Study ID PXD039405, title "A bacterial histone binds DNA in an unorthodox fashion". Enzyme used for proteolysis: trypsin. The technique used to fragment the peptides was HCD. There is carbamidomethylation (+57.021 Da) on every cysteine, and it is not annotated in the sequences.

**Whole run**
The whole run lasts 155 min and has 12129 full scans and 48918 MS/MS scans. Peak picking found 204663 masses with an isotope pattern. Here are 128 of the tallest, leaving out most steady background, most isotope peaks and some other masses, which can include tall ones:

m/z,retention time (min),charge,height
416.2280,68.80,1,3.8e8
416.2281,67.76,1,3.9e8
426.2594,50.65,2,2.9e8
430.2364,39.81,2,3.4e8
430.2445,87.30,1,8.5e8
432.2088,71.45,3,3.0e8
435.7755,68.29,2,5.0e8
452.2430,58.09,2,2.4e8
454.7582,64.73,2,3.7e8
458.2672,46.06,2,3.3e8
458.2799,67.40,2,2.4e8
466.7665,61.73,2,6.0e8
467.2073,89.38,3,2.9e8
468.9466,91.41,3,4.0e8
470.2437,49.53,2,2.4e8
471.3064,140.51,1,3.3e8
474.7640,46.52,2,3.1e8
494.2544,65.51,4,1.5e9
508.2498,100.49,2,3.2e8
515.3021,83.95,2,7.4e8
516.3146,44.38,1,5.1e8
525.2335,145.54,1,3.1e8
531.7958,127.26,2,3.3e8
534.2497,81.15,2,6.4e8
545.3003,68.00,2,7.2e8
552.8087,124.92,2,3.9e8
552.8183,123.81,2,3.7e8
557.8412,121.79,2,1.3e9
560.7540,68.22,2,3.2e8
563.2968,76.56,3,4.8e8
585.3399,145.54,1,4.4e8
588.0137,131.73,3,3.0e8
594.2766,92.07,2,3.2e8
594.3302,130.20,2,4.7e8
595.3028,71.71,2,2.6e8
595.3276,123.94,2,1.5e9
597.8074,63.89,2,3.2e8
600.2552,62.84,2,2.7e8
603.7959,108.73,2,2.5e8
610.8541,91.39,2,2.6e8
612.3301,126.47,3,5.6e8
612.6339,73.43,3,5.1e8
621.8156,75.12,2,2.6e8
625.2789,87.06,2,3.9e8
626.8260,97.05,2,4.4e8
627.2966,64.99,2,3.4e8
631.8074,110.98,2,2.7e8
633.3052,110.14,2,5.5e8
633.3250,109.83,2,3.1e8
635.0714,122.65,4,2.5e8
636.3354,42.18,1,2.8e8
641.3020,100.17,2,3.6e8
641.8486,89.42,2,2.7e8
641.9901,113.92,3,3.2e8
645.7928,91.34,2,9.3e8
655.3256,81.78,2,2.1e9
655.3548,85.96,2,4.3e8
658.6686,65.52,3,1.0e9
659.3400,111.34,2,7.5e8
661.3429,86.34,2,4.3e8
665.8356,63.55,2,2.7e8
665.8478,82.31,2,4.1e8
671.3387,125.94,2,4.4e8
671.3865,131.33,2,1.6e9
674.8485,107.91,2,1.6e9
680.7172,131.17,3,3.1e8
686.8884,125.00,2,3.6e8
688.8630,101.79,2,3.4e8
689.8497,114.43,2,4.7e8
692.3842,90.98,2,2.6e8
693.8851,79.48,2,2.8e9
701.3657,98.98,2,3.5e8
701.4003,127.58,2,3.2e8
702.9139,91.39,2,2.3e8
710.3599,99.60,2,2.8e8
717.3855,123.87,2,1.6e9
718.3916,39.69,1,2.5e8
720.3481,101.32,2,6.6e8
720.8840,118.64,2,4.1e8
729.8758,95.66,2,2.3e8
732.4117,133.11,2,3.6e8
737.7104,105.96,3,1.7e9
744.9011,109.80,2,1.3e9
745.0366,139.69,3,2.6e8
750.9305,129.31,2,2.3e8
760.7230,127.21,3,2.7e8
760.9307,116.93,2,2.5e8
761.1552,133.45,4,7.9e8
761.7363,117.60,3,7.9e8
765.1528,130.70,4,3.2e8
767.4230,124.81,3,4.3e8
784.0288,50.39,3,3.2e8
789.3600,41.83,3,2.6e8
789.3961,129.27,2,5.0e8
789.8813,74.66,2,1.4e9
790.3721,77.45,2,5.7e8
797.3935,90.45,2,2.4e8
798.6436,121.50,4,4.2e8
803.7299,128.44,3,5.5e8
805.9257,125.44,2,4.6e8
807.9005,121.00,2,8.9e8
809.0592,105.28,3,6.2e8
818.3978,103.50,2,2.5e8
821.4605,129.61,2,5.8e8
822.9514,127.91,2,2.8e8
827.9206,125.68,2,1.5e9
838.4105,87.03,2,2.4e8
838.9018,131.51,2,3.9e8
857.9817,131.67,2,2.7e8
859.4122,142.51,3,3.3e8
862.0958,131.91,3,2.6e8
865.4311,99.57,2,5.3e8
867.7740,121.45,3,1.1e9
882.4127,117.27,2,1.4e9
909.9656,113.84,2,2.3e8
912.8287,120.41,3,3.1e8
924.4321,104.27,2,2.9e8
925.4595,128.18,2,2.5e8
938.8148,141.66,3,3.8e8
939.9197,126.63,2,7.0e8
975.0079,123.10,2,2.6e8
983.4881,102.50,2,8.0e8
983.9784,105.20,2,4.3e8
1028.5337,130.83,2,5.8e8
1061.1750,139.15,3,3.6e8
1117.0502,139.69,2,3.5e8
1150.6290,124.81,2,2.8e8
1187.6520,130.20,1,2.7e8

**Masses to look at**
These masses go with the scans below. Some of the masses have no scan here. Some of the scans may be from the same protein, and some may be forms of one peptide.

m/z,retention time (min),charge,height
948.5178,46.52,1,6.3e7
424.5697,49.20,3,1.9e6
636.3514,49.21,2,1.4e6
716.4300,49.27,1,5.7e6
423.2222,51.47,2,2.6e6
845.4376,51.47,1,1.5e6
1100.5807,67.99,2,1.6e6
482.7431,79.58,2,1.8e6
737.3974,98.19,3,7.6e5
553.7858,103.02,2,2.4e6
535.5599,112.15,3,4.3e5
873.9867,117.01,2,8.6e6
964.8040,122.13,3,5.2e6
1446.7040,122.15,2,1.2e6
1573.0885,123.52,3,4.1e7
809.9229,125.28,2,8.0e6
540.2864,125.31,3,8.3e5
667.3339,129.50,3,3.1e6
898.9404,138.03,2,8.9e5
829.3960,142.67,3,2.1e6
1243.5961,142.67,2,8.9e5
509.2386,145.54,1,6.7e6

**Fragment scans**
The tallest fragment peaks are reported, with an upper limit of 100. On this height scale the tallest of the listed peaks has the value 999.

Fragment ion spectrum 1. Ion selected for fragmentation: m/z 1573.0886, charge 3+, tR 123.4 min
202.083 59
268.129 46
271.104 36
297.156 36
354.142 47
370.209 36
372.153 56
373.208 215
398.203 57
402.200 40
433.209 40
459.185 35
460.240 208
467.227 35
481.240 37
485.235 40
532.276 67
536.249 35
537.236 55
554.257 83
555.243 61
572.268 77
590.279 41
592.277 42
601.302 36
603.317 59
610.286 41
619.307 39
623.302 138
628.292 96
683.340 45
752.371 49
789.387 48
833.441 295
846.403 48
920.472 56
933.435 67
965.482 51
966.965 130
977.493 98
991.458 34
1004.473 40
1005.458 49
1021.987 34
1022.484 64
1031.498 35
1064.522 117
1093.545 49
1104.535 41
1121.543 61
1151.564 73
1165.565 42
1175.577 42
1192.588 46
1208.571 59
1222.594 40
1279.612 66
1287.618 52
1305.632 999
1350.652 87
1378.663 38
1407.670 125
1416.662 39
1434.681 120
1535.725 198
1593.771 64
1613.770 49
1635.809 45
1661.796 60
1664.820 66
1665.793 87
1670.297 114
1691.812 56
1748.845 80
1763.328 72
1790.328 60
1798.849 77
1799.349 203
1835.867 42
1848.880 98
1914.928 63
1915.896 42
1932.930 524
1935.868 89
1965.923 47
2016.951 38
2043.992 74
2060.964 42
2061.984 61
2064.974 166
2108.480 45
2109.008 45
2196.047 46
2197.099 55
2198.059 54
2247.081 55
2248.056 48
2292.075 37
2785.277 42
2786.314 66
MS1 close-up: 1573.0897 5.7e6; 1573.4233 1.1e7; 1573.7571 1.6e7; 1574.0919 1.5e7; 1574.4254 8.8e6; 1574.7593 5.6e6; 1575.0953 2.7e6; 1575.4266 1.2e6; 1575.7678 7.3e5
Labelled peaks: none
Suggested sequence: unassigned

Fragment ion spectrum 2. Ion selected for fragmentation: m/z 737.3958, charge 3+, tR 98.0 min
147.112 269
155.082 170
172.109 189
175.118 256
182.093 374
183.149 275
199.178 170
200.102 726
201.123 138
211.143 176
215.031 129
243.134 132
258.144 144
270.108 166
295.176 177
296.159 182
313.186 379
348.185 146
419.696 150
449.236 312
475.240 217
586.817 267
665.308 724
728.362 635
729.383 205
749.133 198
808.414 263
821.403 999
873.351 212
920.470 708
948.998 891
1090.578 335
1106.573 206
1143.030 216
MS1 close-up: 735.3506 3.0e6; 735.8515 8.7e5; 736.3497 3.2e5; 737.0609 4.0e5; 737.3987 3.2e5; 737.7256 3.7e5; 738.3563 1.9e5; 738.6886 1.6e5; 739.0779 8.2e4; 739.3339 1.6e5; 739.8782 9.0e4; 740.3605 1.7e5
Labelled peaks:
y1: 147.112
y4: 348.185
y5: 449.236
y7: 665.308
y9: 821.403
y10: 920.470
y12: 1090.578
y19 2+: 948.998
b2: 200.102
b3: 313.186
b2-H2O: 182.093
b3-H2O: 295.176
b3-NH3: 296.159
b11-H2O 2+: 586.817
a2: 172.109
internal IP-CO: 183.149
internal IP: 211.143
Suggested sequence: QAIPLIMSHQAVVGVSETGSGK with an M+1 precursor
Confidence in the match: 0.90

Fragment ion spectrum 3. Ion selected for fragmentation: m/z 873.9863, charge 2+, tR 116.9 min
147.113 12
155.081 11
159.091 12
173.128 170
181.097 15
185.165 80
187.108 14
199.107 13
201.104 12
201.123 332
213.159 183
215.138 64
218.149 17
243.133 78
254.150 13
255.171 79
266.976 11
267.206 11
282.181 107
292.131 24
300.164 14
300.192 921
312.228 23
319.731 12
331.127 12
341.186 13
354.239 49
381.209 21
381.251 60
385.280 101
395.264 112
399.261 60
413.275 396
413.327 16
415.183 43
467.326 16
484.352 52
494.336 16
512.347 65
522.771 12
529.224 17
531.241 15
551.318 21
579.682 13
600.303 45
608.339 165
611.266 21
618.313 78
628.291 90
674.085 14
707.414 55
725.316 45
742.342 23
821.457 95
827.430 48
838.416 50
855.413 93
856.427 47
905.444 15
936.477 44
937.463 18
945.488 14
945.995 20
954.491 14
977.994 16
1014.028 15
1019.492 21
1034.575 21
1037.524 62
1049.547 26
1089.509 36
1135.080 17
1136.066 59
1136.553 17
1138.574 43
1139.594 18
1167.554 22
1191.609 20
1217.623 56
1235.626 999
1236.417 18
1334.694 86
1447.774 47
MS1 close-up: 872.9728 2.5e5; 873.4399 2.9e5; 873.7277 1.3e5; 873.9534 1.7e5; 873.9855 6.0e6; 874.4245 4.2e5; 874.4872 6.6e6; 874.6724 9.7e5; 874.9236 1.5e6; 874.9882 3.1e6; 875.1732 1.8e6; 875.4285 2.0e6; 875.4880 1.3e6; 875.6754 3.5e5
Labelled peaks:
y1: 147.113
y2: 218.149
y3: 381.209
y5: 551.318
y6: 608.339
y7: 707.414
y8: 821.457
y9: 936.477
y10: 1037.524
y11: 1138.574
y12: 1235.626
y12 2+: 618.313
y13: 1334.694
y14: 1447.774
b2: 201.123
b3: 300.192
b4: 413.275
b5: 512.347
y12-H2O: 1217.623
b3-H2O: 282.181
b4-H2O: 395.264
b5-H2O: 494.336
a2: 173.128
a4: 385.280
a5: 484.352
internal PT-H2O: 181.097
internal IV-CO: 185.165
internal PT: 199.107
internal IV: 213.159
internal VLV: 312.228
internal TDN: 331.127
internal PTTD: 415.183
internal PTTDN: 529.224
internal PTTDNV: 628.291
Suggested sequence: SIVLVPTTDNVGGIYAK
Confidence in the match: 0.99

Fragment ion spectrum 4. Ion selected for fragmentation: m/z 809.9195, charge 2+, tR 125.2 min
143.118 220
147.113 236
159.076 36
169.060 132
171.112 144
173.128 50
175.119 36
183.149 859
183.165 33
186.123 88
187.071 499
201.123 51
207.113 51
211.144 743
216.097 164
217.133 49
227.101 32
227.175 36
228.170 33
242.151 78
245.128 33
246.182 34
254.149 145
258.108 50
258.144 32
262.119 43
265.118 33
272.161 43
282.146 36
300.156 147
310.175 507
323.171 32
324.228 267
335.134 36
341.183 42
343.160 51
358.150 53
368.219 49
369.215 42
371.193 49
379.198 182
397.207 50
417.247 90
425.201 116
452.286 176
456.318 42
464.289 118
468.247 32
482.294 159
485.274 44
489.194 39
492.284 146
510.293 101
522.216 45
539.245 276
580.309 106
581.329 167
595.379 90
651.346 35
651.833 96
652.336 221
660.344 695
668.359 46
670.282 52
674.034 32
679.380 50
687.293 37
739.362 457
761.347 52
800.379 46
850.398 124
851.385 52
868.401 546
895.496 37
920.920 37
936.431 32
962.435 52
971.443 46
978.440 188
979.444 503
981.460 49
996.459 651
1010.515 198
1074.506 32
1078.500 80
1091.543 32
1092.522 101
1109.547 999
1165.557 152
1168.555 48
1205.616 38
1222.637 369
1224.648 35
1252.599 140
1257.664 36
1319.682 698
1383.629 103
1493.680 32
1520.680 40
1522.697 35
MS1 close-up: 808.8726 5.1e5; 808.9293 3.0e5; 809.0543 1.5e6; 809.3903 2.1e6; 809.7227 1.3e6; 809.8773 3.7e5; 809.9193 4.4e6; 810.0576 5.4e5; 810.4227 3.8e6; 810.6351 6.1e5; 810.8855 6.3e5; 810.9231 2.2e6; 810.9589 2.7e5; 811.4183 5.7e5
Labelled peaks:
y1: 147.113
y2: 310.175
y3: 425.201
y4: 539.245
y5: 652.336
y6: 739.362
y7: 868.401
y8: 996.459
y9: 1109.547
y10: 1222.637
y11: 1319.682
y11 2+: 660.344
b2: 187.071
b3: 300.156
b4: 397.207
b5: 510.293
y4-NH3: 522.216
y7-H2O: 850.398
y7-NH3: 851.385
y8-NH3: 979.444
y9-H2O: 1091.543
y9-NH3: 1092.522
y11-H2O 2+: 651.346
y11-NH3 2+: 651.833
b2-H2O: 169.060
b3-H2O: 282.146
b4-H2O: 379.198
b5-H2O: 492.284
a2: 159.076
a3: 272.161
a4: 369.215
a5: 482.294
internal GL-CO: 143.118
internal GL: 171.112
internal SL-CO: 173.128
internal LP-CO: 183.149
internal SL: 201.123
internal LP: 211.144
internal LL: 227.175
internal LQ: 242.151
internal QE: 258.108
internal LPL: 324.228
internal LND: 343.160
internal LQE: 371.193
internal PLLQ: 452.286
internal PLLQE: 581.329
internal PLLQES: 668.359
Suggested sequence: EGLPLLQESLNDYK
Confidence in the match: 0.99

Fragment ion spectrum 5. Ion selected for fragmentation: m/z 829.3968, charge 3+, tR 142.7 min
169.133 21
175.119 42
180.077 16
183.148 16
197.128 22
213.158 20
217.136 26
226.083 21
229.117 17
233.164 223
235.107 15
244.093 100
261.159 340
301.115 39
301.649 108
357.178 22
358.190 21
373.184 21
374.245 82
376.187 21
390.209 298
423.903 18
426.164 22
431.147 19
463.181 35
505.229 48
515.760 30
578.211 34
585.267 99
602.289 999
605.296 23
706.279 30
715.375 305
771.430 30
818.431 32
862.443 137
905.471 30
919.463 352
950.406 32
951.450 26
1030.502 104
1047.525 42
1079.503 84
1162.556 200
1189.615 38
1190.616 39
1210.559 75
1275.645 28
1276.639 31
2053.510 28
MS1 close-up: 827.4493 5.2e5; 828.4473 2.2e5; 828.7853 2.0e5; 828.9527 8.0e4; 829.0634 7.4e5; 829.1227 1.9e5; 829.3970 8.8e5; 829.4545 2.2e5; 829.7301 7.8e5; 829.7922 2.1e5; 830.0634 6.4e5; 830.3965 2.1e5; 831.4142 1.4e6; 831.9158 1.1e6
Labelled peaks:
y1: 175.119
y3: 390.209
y5: 602.289
y5 2+: 301.649
y6: 715.375
y6 2+: 358.190
y7: 862.443
y8: 919.463
y9: 1047.525
y10: 1162.556
y11: 1275.645
b2: 261.159
b3: 374.245
b8: 951.450
b9: 1079.503
b10: 1210.559
y3-NH3: 373.184
y5-NH3: 585.267
y9-NH3: 1030.502
a2: 233.164
internal LD: 229.117
internal DQ: 244.093
internal DQG: 301.115
internal LDQ: 357.178
internal IFD: 376.187
internal FDEA: 463.181
internal IFDE: 505.229
y11 M+1: 1276.639
Suggested sequence: FLIFDEADQMLDQGFLPDTNR with an M+1 precursor
Confidence in the match: 0.99

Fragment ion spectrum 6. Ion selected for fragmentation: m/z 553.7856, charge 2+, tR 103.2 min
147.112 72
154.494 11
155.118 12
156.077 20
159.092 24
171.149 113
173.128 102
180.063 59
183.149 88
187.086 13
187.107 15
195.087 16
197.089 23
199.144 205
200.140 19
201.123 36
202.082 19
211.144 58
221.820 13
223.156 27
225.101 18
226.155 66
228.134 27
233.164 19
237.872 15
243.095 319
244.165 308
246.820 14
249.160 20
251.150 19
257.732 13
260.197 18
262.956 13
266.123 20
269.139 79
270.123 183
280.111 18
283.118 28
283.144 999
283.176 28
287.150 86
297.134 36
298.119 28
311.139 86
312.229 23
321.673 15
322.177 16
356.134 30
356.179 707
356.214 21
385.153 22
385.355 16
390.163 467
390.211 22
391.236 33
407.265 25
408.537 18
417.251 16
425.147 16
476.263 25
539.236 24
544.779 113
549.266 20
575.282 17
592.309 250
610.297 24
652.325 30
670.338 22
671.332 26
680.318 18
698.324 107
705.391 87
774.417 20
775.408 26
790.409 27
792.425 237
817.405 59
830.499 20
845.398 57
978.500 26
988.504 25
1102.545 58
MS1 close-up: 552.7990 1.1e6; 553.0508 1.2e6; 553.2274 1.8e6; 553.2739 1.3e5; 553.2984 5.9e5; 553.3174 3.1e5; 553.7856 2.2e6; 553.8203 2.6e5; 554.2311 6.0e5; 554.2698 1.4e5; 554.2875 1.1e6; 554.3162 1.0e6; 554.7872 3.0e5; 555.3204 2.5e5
Labelled peaks:
y1: 147.112
y2: 244.165
y3: 391.236
y5: 592.309
y6: 705.391
y7: 792.425
y8: 978.500
y2-H2O: 226.155
y5-NH3: 575.282
y7-H2O: 774.417
y7-NH3: 775.408
b2-H2O: 297.134
b2-NH3: 298.119
b3-NH3: 385.153
b6-H2O: 698.324
b7-H2O: 845.398
a2: 287.150
precursor-H2O 2+: 544.779
immonium W: 159.092
Suggested sequence: QWSLSNFPK
Confidence in the match: 0.99

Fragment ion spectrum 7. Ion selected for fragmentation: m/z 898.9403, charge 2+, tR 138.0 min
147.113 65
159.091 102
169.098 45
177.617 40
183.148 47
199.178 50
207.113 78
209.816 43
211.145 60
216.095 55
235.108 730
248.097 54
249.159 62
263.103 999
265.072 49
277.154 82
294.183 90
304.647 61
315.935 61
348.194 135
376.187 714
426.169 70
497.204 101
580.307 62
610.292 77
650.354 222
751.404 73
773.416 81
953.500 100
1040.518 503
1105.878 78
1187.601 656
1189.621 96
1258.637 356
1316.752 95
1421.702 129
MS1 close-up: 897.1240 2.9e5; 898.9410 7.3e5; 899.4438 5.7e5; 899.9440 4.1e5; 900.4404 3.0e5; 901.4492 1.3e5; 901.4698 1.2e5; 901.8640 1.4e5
Labelled peaks:
y1: 147.113
y2: 294.183
y5: 650.354
y6: 751.404
y8: 953.500
y10: 1187.601
y11: 1258.637
y12: 1421.702
b2: 263.103
b3: 376.187
b5: 610.292
y2-NH3: 277.154
a2: 235.108
a3: 348.194
Suggested sequence: DFIYAFSTTTNELFK
Confidence in the match: 0.99

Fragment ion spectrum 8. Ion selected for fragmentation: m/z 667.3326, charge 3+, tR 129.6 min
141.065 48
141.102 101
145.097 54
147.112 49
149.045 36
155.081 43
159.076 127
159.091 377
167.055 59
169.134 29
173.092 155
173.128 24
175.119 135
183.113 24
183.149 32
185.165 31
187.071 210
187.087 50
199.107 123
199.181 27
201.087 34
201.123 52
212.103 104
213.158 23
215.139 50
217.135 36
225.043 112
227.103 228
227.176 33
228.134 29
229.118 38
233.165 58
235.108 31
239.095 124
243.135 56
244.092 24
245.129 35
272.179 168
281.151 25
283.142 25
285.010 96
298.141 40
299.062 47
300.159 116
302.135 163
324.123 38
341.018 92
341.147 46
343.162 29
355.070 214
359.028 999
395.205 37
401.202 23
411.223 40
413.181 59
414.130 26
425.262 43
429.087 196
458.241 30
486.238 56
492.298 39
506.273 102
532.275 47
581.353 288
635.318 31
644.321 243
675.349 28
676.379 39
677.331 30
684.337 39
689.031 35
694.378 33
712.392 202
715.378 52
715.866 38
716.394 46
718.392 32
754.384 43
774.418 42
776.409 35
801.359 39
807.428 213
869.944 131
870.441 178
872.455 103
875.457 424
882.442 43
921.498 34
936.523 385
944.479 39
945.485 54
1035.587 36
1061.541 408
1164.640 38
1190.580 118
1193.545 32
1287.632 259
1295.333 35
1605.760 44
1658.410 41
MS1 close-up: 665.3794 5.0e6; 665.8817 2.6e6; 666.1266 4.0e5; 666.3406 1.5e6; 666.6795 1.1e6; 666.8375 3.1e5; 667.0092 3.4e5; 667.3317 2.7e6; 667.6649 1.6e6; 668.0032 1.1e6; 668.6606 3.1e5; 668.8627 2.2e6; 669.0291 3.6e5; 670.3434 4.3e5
Labelled peaks:
y1: 175.119
y3: 425.262
y5: 581.353
y6: 712.392
y7: 875.457
y8: 1061.541
y9: 1190.580
y10: 1287.632
y10 2+: 644.321
b2: 187.071
b3: 300.159
b4: 486.238
y10-H2O 2+: 635.318
a2: 159.076
a4: 458.241
internal NPE: 341.147
internal PEW: 413.181
immonium W: 159.091
Suggested sequence: GELWLNPEWYMGVHLR
Confidence in the match: 0.99

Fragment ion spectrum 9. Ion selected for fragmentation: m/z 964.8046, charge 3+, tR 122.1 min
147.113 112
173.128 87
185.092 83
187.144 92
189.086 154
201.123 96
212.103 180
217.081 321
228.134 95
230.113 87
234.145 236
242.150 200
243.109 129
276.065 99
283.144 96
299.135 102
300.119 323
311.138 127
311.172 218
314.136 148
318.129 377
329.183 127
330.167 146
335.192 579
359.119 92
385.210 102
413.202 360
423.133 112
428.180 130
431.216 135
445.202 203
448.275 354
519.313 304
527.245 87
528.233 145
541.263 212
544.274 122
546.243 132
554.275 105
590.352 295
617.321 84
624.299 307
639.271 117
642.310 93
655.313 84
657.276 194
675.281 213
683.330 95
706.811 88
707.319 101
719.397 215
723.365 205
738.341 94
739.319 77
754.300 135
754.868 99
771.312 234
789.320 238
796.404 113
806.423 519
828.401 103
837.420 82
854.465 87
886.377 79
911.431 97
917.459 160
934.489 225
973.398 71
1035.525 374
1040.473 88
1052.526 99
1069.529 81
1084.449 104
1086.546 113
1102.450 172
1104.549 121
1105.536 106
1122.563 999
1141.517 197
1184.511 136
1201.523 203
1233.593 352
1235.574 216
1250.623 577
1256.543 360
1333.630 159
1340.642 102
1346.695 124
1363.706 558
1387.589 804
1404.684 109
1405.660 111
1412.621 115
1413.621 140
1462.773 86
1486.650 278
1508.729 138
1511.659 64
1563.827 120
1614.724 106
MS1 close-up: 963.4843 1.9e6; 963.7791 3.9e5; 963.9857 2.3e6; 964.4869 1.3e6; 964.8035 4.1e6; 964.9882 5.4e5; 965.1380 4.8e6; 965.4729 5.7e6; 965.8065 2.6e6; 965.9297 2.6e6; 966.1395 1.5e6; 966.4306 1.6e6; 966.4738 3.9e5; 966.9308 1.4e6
Labelled peaks:
y1: 147.113
y2: 234.145
y3: 335.192
y4: 448.275
y5: 519.313
y6: 590.352
y7: 719.397
y8: 806.423
y9: 934.489
y10: 1035.525
y11: 1122.563
y12: 1250.623
y13: 1363.706
y14: 1462.773
y15: 1563.827
y20 2+: 1052.526
b2: 217.081
b3: 318.129
b4: 431.216
b5: 546.243
b6: 675.281
b7: 789.320
b8: 886.377
b9: 973.398
b10: 1102.450
b11: 1201.523
y9-NH3: 917.459
y11-H2O: 1104.549
y11-NH3: 1105.536
y12-NH3: 1233.593
y13-NH3: 1346.695
b3-H2O: 300.119
b4-H2O: 413.202
b5-H2O: 528.233
b6-H2O: 657.276
b7-H2O: 771.312
b10-H2O: 1084.449
b13-H2O: 1412.621
a2: 189.086
internal TV-CO: 173.128
internal PS: 185.092
internal TV: 201.123
internal NP: 212.103
internal VQ: 228.134
internal QT: 230.113
internal LQ: 242.150
internal NPS: 299.135
internal VQT-H2O: 311.172
internal PSE: 314.136
internal VQT: 329.183
internal TLD: 330.167
internal DEN: 359.119
internal EAAL: 385.210
internal ENPS: 428.180
internal QSTQ: 445.202
internal PSEVQ: 541.263
internal PSEVQT: 642.310
b13-H2O M+1: 1413.621
Suggested sequence: SETLDENPSEVQTVLQSTQSEAALTSK
Confidence in the match: 0.99

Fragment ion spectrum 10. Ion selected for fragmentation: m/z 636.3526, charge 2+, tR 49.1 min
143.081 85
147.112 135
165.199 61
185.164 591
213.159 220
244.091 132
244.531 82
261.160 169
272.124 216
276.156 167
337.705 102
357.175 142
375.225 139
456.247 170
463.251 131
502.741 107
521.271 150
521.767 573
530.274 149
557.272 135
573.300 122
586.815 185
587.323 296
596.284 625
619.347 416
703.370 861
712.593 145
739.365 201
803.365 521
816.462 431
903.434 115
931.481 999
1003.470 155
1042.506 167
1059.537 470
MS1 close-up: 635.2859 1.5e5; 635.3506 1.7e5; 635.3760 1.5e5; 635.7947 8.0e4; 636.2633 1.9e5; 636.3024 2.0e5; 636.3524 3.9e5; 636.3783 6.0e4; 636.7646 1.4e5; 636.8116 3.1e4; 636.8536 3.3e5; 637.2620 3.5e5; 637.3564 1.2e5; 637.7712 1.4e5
Labelled peaks:
y1: 147.112
y6: 703.370
y7: 816.462
y8: 931.481
y9: 1059.537
y9 2+: 530.274
y10 2+: 586.815
b2: 213.159
b4: 456.247
y9-NH3: 1042.506
y9-H2O 2+: 521.271
a2: 185.164
internal QD: 244.091
internal LQD: 357.175
Suggested sequence: VLQDISTRPDK
Confidence in the match: 0.99

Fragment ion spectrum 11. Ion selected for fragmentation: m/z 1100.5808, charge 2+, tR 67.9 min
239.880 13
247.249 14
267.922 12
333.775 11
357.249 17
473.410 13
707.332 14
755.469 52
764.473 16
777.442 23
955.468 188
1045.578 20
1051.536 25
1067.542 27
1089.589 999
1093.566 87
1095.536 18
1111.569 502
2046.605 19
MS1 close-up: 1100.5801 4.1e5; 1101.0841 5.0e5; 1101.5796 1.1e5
Labelled peaks: none
Suggested sequence: no confident match

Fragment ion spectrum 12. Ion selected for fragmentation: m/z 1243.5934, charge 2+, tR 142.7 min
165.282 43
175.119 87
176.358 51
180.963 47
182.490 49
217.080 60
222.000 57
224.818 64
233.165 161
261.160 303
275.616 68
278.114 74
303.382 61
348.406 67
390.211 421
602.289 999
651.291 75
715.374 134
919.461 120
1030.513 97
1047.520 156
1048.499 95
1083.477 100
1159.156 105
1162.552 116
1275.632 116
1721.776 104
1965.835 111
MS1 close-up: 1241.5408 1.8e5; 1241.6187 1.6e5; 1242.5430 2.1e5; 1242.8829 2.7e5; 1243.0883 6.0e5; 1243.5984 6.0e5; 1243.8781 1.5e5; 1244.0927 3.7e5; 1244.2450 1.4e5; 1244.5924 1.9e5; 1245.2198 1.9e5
Labelled peaks:
y1: 175.119
y3: 390.211
y5: 602.289
y6: 715.374
y8: 919.461
y9: 1047.520
y10: 1162.552
y11: 1275.632
b2: 261.160
a2: 233.165
internal DT: 217.080
Suggested sequence: FLIFDEADQMLDQGFLPDTNR with an M+1 precursor
Confidence in the match: 0.85
Alternative assignments: anything else (0.15)

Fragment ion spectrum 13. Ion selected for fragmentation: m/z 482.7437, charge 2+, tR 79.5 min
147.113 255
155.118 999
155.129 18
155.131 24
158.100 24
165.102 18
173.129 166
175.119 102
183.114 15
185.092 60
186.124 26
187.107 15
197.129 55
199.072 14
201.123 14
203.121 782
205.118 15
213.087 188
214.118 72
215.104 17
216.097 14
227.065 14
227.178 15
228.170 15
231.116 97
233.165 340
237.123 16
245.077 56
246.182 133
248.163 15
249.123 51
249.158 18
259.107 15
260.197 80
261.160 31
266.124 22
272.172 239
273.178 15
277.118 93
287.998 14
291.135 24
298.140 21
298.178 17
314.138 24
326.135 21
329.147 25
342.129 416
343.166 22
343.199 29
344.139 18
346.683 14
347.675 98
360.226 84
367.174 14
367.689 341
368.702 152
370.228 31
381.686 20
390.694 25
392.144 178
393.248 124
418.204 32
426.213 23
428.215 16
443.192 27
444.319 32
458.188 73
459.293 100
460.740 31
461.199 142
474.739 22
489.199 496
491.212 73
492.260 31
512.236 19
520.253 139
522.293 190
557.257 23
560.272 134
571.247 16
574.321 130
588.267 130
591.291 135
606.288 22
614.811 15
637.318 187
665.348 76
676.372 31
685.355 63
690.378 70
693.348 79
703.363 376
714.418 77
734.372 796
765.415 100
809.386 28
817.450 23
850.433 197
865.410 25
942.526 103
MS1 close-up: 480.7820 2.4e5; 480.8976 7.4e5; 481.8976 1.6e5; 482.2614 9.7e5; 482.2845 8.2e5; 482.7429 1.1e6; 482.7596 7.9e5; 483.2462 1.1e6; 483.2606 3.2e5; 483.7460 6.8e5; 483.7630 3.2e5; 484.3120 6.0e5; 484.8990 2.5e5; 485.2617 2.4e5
Labelled peaks:
y1: 147.113
y2: 246.182
y3: 393.248
y4: 522.293
y5: 637.318
y6: 734.372
y6 2+: 367.689
y7: 865.410
b2: 231.116
b4: 443.192
y2-H2O: 228.170
a2: 203.121
internal PDE: 342.129
internal DEF: 392.144
internal PDEF: 489.199
internal DEFV: 491.212
internal PDEFV: 588.267
Suggested sequence: VMPDEFVK
Confidence in the match: 0.99
Further peaks fit a co-eluting peptide: LFEDVNVK, 2+, precursor 482.26. Ions: b2 261.160, y3 360.226, y4 459.293, y5 574.321, y6 703.363, y7 850.433

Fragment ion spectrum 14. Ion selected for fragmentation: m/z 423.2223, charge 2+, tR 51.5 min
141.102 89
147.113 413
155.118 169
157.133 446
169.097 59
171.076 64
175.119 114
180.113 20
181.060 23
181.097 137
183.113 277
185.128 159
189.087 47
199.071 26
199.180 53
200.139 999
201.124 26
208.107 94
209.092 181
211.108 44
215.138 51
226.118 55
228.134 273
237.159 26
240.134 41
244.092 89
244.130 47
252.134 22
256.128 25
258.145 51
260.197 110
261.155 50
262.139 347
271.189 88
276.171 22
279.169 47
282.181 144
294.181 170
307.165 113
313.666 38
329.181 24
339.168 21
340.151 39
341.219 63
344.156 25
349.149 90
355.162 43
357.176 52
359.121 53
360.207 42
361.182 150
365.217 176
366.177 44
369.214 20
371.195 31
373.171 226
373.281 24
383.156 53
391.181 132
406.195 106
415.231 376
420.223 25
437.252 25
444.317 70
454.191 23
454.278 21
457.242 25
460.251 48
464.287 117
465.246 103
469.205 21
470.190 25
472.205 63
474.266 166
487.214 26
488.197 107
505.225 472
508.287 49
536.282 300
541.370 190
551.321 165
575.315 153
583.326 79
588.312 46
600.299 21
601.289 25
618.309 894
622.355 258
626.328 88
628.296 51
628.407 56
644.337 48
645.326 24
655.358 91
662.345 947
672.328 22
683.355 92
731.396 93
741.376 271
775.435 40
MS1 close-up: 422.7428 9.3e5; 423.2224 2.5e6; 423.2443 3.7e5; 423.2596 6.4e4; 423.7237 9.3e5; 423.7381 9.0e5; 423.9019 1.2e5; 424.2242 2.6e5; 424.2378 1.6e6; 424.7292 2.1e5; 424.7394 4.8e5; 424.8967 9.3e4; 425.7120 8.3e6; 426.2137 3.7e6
Labelled peaks:
y1: 147.113
y2: 262.139
y3: 391.181
y4: 505.225
y5: 618.309
y6: 731.396
b2: 228.134
b3: 341.219
y2-H2O: 244.130
y3-H2O: 373.171
y4-H2O: 487.214
y4-NH3: 488.197
y5-H2O: 600.299
b2-NH3: 211.108
b4-H2O: 437.252
a2: 200.139
internal LNE-H2O: 339.168
internal LNE: 357.176
internal NED: 359.121
Suggested sequence: NLLNEDK
Confidence in the match: 0.99
Further peaks fit a co-eluting peptide: ESSPAIIK, 2+, precursor 422.74. Ions: y2 260.197, y3 373.281, y4 444.317, b5 472.205, y5 541.370

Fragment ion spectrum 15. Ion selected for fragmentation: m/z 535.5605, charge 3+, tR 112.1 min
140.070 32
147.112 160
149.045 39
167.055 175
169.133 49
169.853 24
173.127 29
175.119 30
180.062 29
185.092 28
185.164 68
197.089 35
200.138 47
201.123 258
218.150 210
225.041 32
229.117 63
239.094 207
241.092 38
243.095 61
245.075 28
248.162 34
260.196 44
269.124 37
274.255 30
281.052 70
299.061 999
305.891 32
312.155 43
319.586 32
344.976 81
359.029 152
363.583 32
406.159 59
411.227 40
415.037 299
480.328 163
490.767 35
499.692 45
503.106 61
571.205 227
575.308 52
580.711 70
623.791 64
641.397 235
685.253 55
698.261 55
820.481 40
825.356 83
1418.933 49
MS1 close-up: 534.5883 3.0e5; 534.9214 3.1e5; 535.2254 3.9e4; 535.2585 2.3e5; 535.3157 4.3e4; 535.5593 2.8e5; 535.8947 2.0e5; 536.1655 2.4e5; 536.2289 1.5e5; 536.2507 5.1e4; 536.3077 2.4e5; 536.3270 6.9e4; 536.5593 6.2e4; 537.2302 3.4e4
Labelled peaks: none
Suggested sequence: no peptide assigned

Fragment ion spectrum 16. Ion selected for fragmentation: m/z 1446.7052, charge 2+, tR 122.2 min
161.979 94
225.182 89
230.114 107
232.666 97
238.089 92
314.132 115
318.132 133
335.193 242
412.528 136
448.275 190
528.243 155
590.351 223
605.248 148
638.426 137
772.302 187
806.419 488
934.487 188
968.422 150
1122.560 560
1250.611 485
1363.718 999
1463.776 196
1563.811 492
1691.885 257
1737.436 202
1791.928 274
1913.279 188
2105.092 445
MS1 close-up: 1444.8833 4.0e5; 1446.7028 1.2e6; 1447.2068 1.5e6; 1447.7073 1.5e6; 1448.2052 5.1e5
Same neutral mass as scan 9, at another charge and at about the same time. Shared peaks include that scan's y4, y6, y8, y9, y11, y12, y13 and y15.
Labelled peaks:
y3: 335.193
y4: 448.275
y6: 590.351
y8: 806.419
y9: 934.487
y11: 1122.560
y12: 1250.611
y13: 1363.718
y15: 1563.811
y16: 1691.885
b3: 318.132
b7-NH3: 772.302
internal QT: 230.114
internal PSE: 314.132
Suggested sequence: SETLDENPSEVQTVLQSTQSEAALTSK
Confidence in the match: 0.90

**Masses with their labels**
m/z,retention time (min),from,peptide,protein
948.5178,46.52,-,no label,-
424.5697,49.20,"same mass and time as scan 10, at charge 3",VLQDISTRPDK,Outer membrane protein beta-barrel domain-containing protein (Q6MRI0)
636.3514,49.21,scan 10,VLQDISTRPDK,Outer membrane protein beta-barrel domain-containing protein (Q6MRI0)
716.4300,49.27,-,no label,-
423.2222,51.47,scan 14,NLLNEDK,Outer membrane protein beta-barrel domain-containing protein (Q6MRI0)
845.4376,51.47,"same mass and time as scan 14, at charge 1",NLLNEDK,Outer membrane protein beta-barrel domain-containing protein (Q6MRI0)
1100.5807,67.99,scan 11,no label,-
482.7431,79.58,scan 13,VMPDEFVK,Outer membrane protein beta-barrel domain-containing protein (Q6MRI0)
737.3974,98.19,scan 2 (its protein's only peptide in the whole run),QAIPLIMSHQAVVGVSETGSGK with an M+1 precursor,RNA helicase (Q6MN90) (rests on one peptide)
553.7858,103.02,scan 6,QWSLSNFPK,Outer membrane protein beta-barrel domain-containing protein (Q6MRI0)
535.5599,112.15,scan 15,no label,-
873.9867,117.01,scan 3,SIVLVPTTDNVGGIYAK,Outer membrane protein beta-barrel domain-containing protein (Q6MRI0)
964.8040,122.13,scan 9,SETLDENPSEVQTVLQSTQSEAALTSK,Outer membrane protein beta-barrel domain-containing protein (Q6MRI0)
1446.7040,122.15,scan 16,SETLDENPSEVQTVLQSTQSEAALTSK,Outer membrane protein beta-barrel domain-containing protein (Q6MRI0)
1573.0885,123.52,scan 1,no label,-
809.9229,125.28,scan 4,EGLPLLQESLNDYK,Outer membrane protein beta-barrel domain-containing protein (Q6MRI0)
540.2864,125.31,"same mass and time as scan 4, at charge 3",EGLPLLQESLNDYK,Outer membrane protein beta-barrel domain-containing protein (Q6MRI0)
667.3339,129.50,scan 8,GELWLNPEWYMGVHLR,Outer membrane protein beta-barrel domain-containing protein (Q6MRI0)
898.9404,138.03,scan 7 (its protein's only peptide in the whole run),DFIYAFSTTTNELFK,Putative hemagglutinin/hemolysin-related protein (Q6MKU0) (rests on one peptide)
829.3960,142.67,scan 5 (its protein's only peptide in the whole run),FLIFDEADQMLDQGFLPDTNR with an M+1 precursor,RNA helicase (Q6MN90) (rests on one peptide)
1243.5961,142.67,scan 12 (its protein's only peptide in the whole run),FLIFDEADQMLDQGFLPDTNR with an M+1 precursor,RNA helicase (Q6MN90) (rests on one peptide)
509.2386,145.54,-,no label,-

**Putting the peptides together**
- Scans 2, 5 and 12: 2 peptides of RNA helicase (Bd1370, Q6MN90). These scans cover residues 83-104 and 208-228 of its 460 residues.
- Scans 3, 4, 6, 8, 9, 10, 13, 14 and 16: 8 peptides of Outer membrane protein beta-barrel domain-containing protein (Bd0100, Q6MRI0). These scans cover residues 44-60, 68-83, 89-115, 134-147, 256-263, 275-285 and 342-357 of its 528 residues.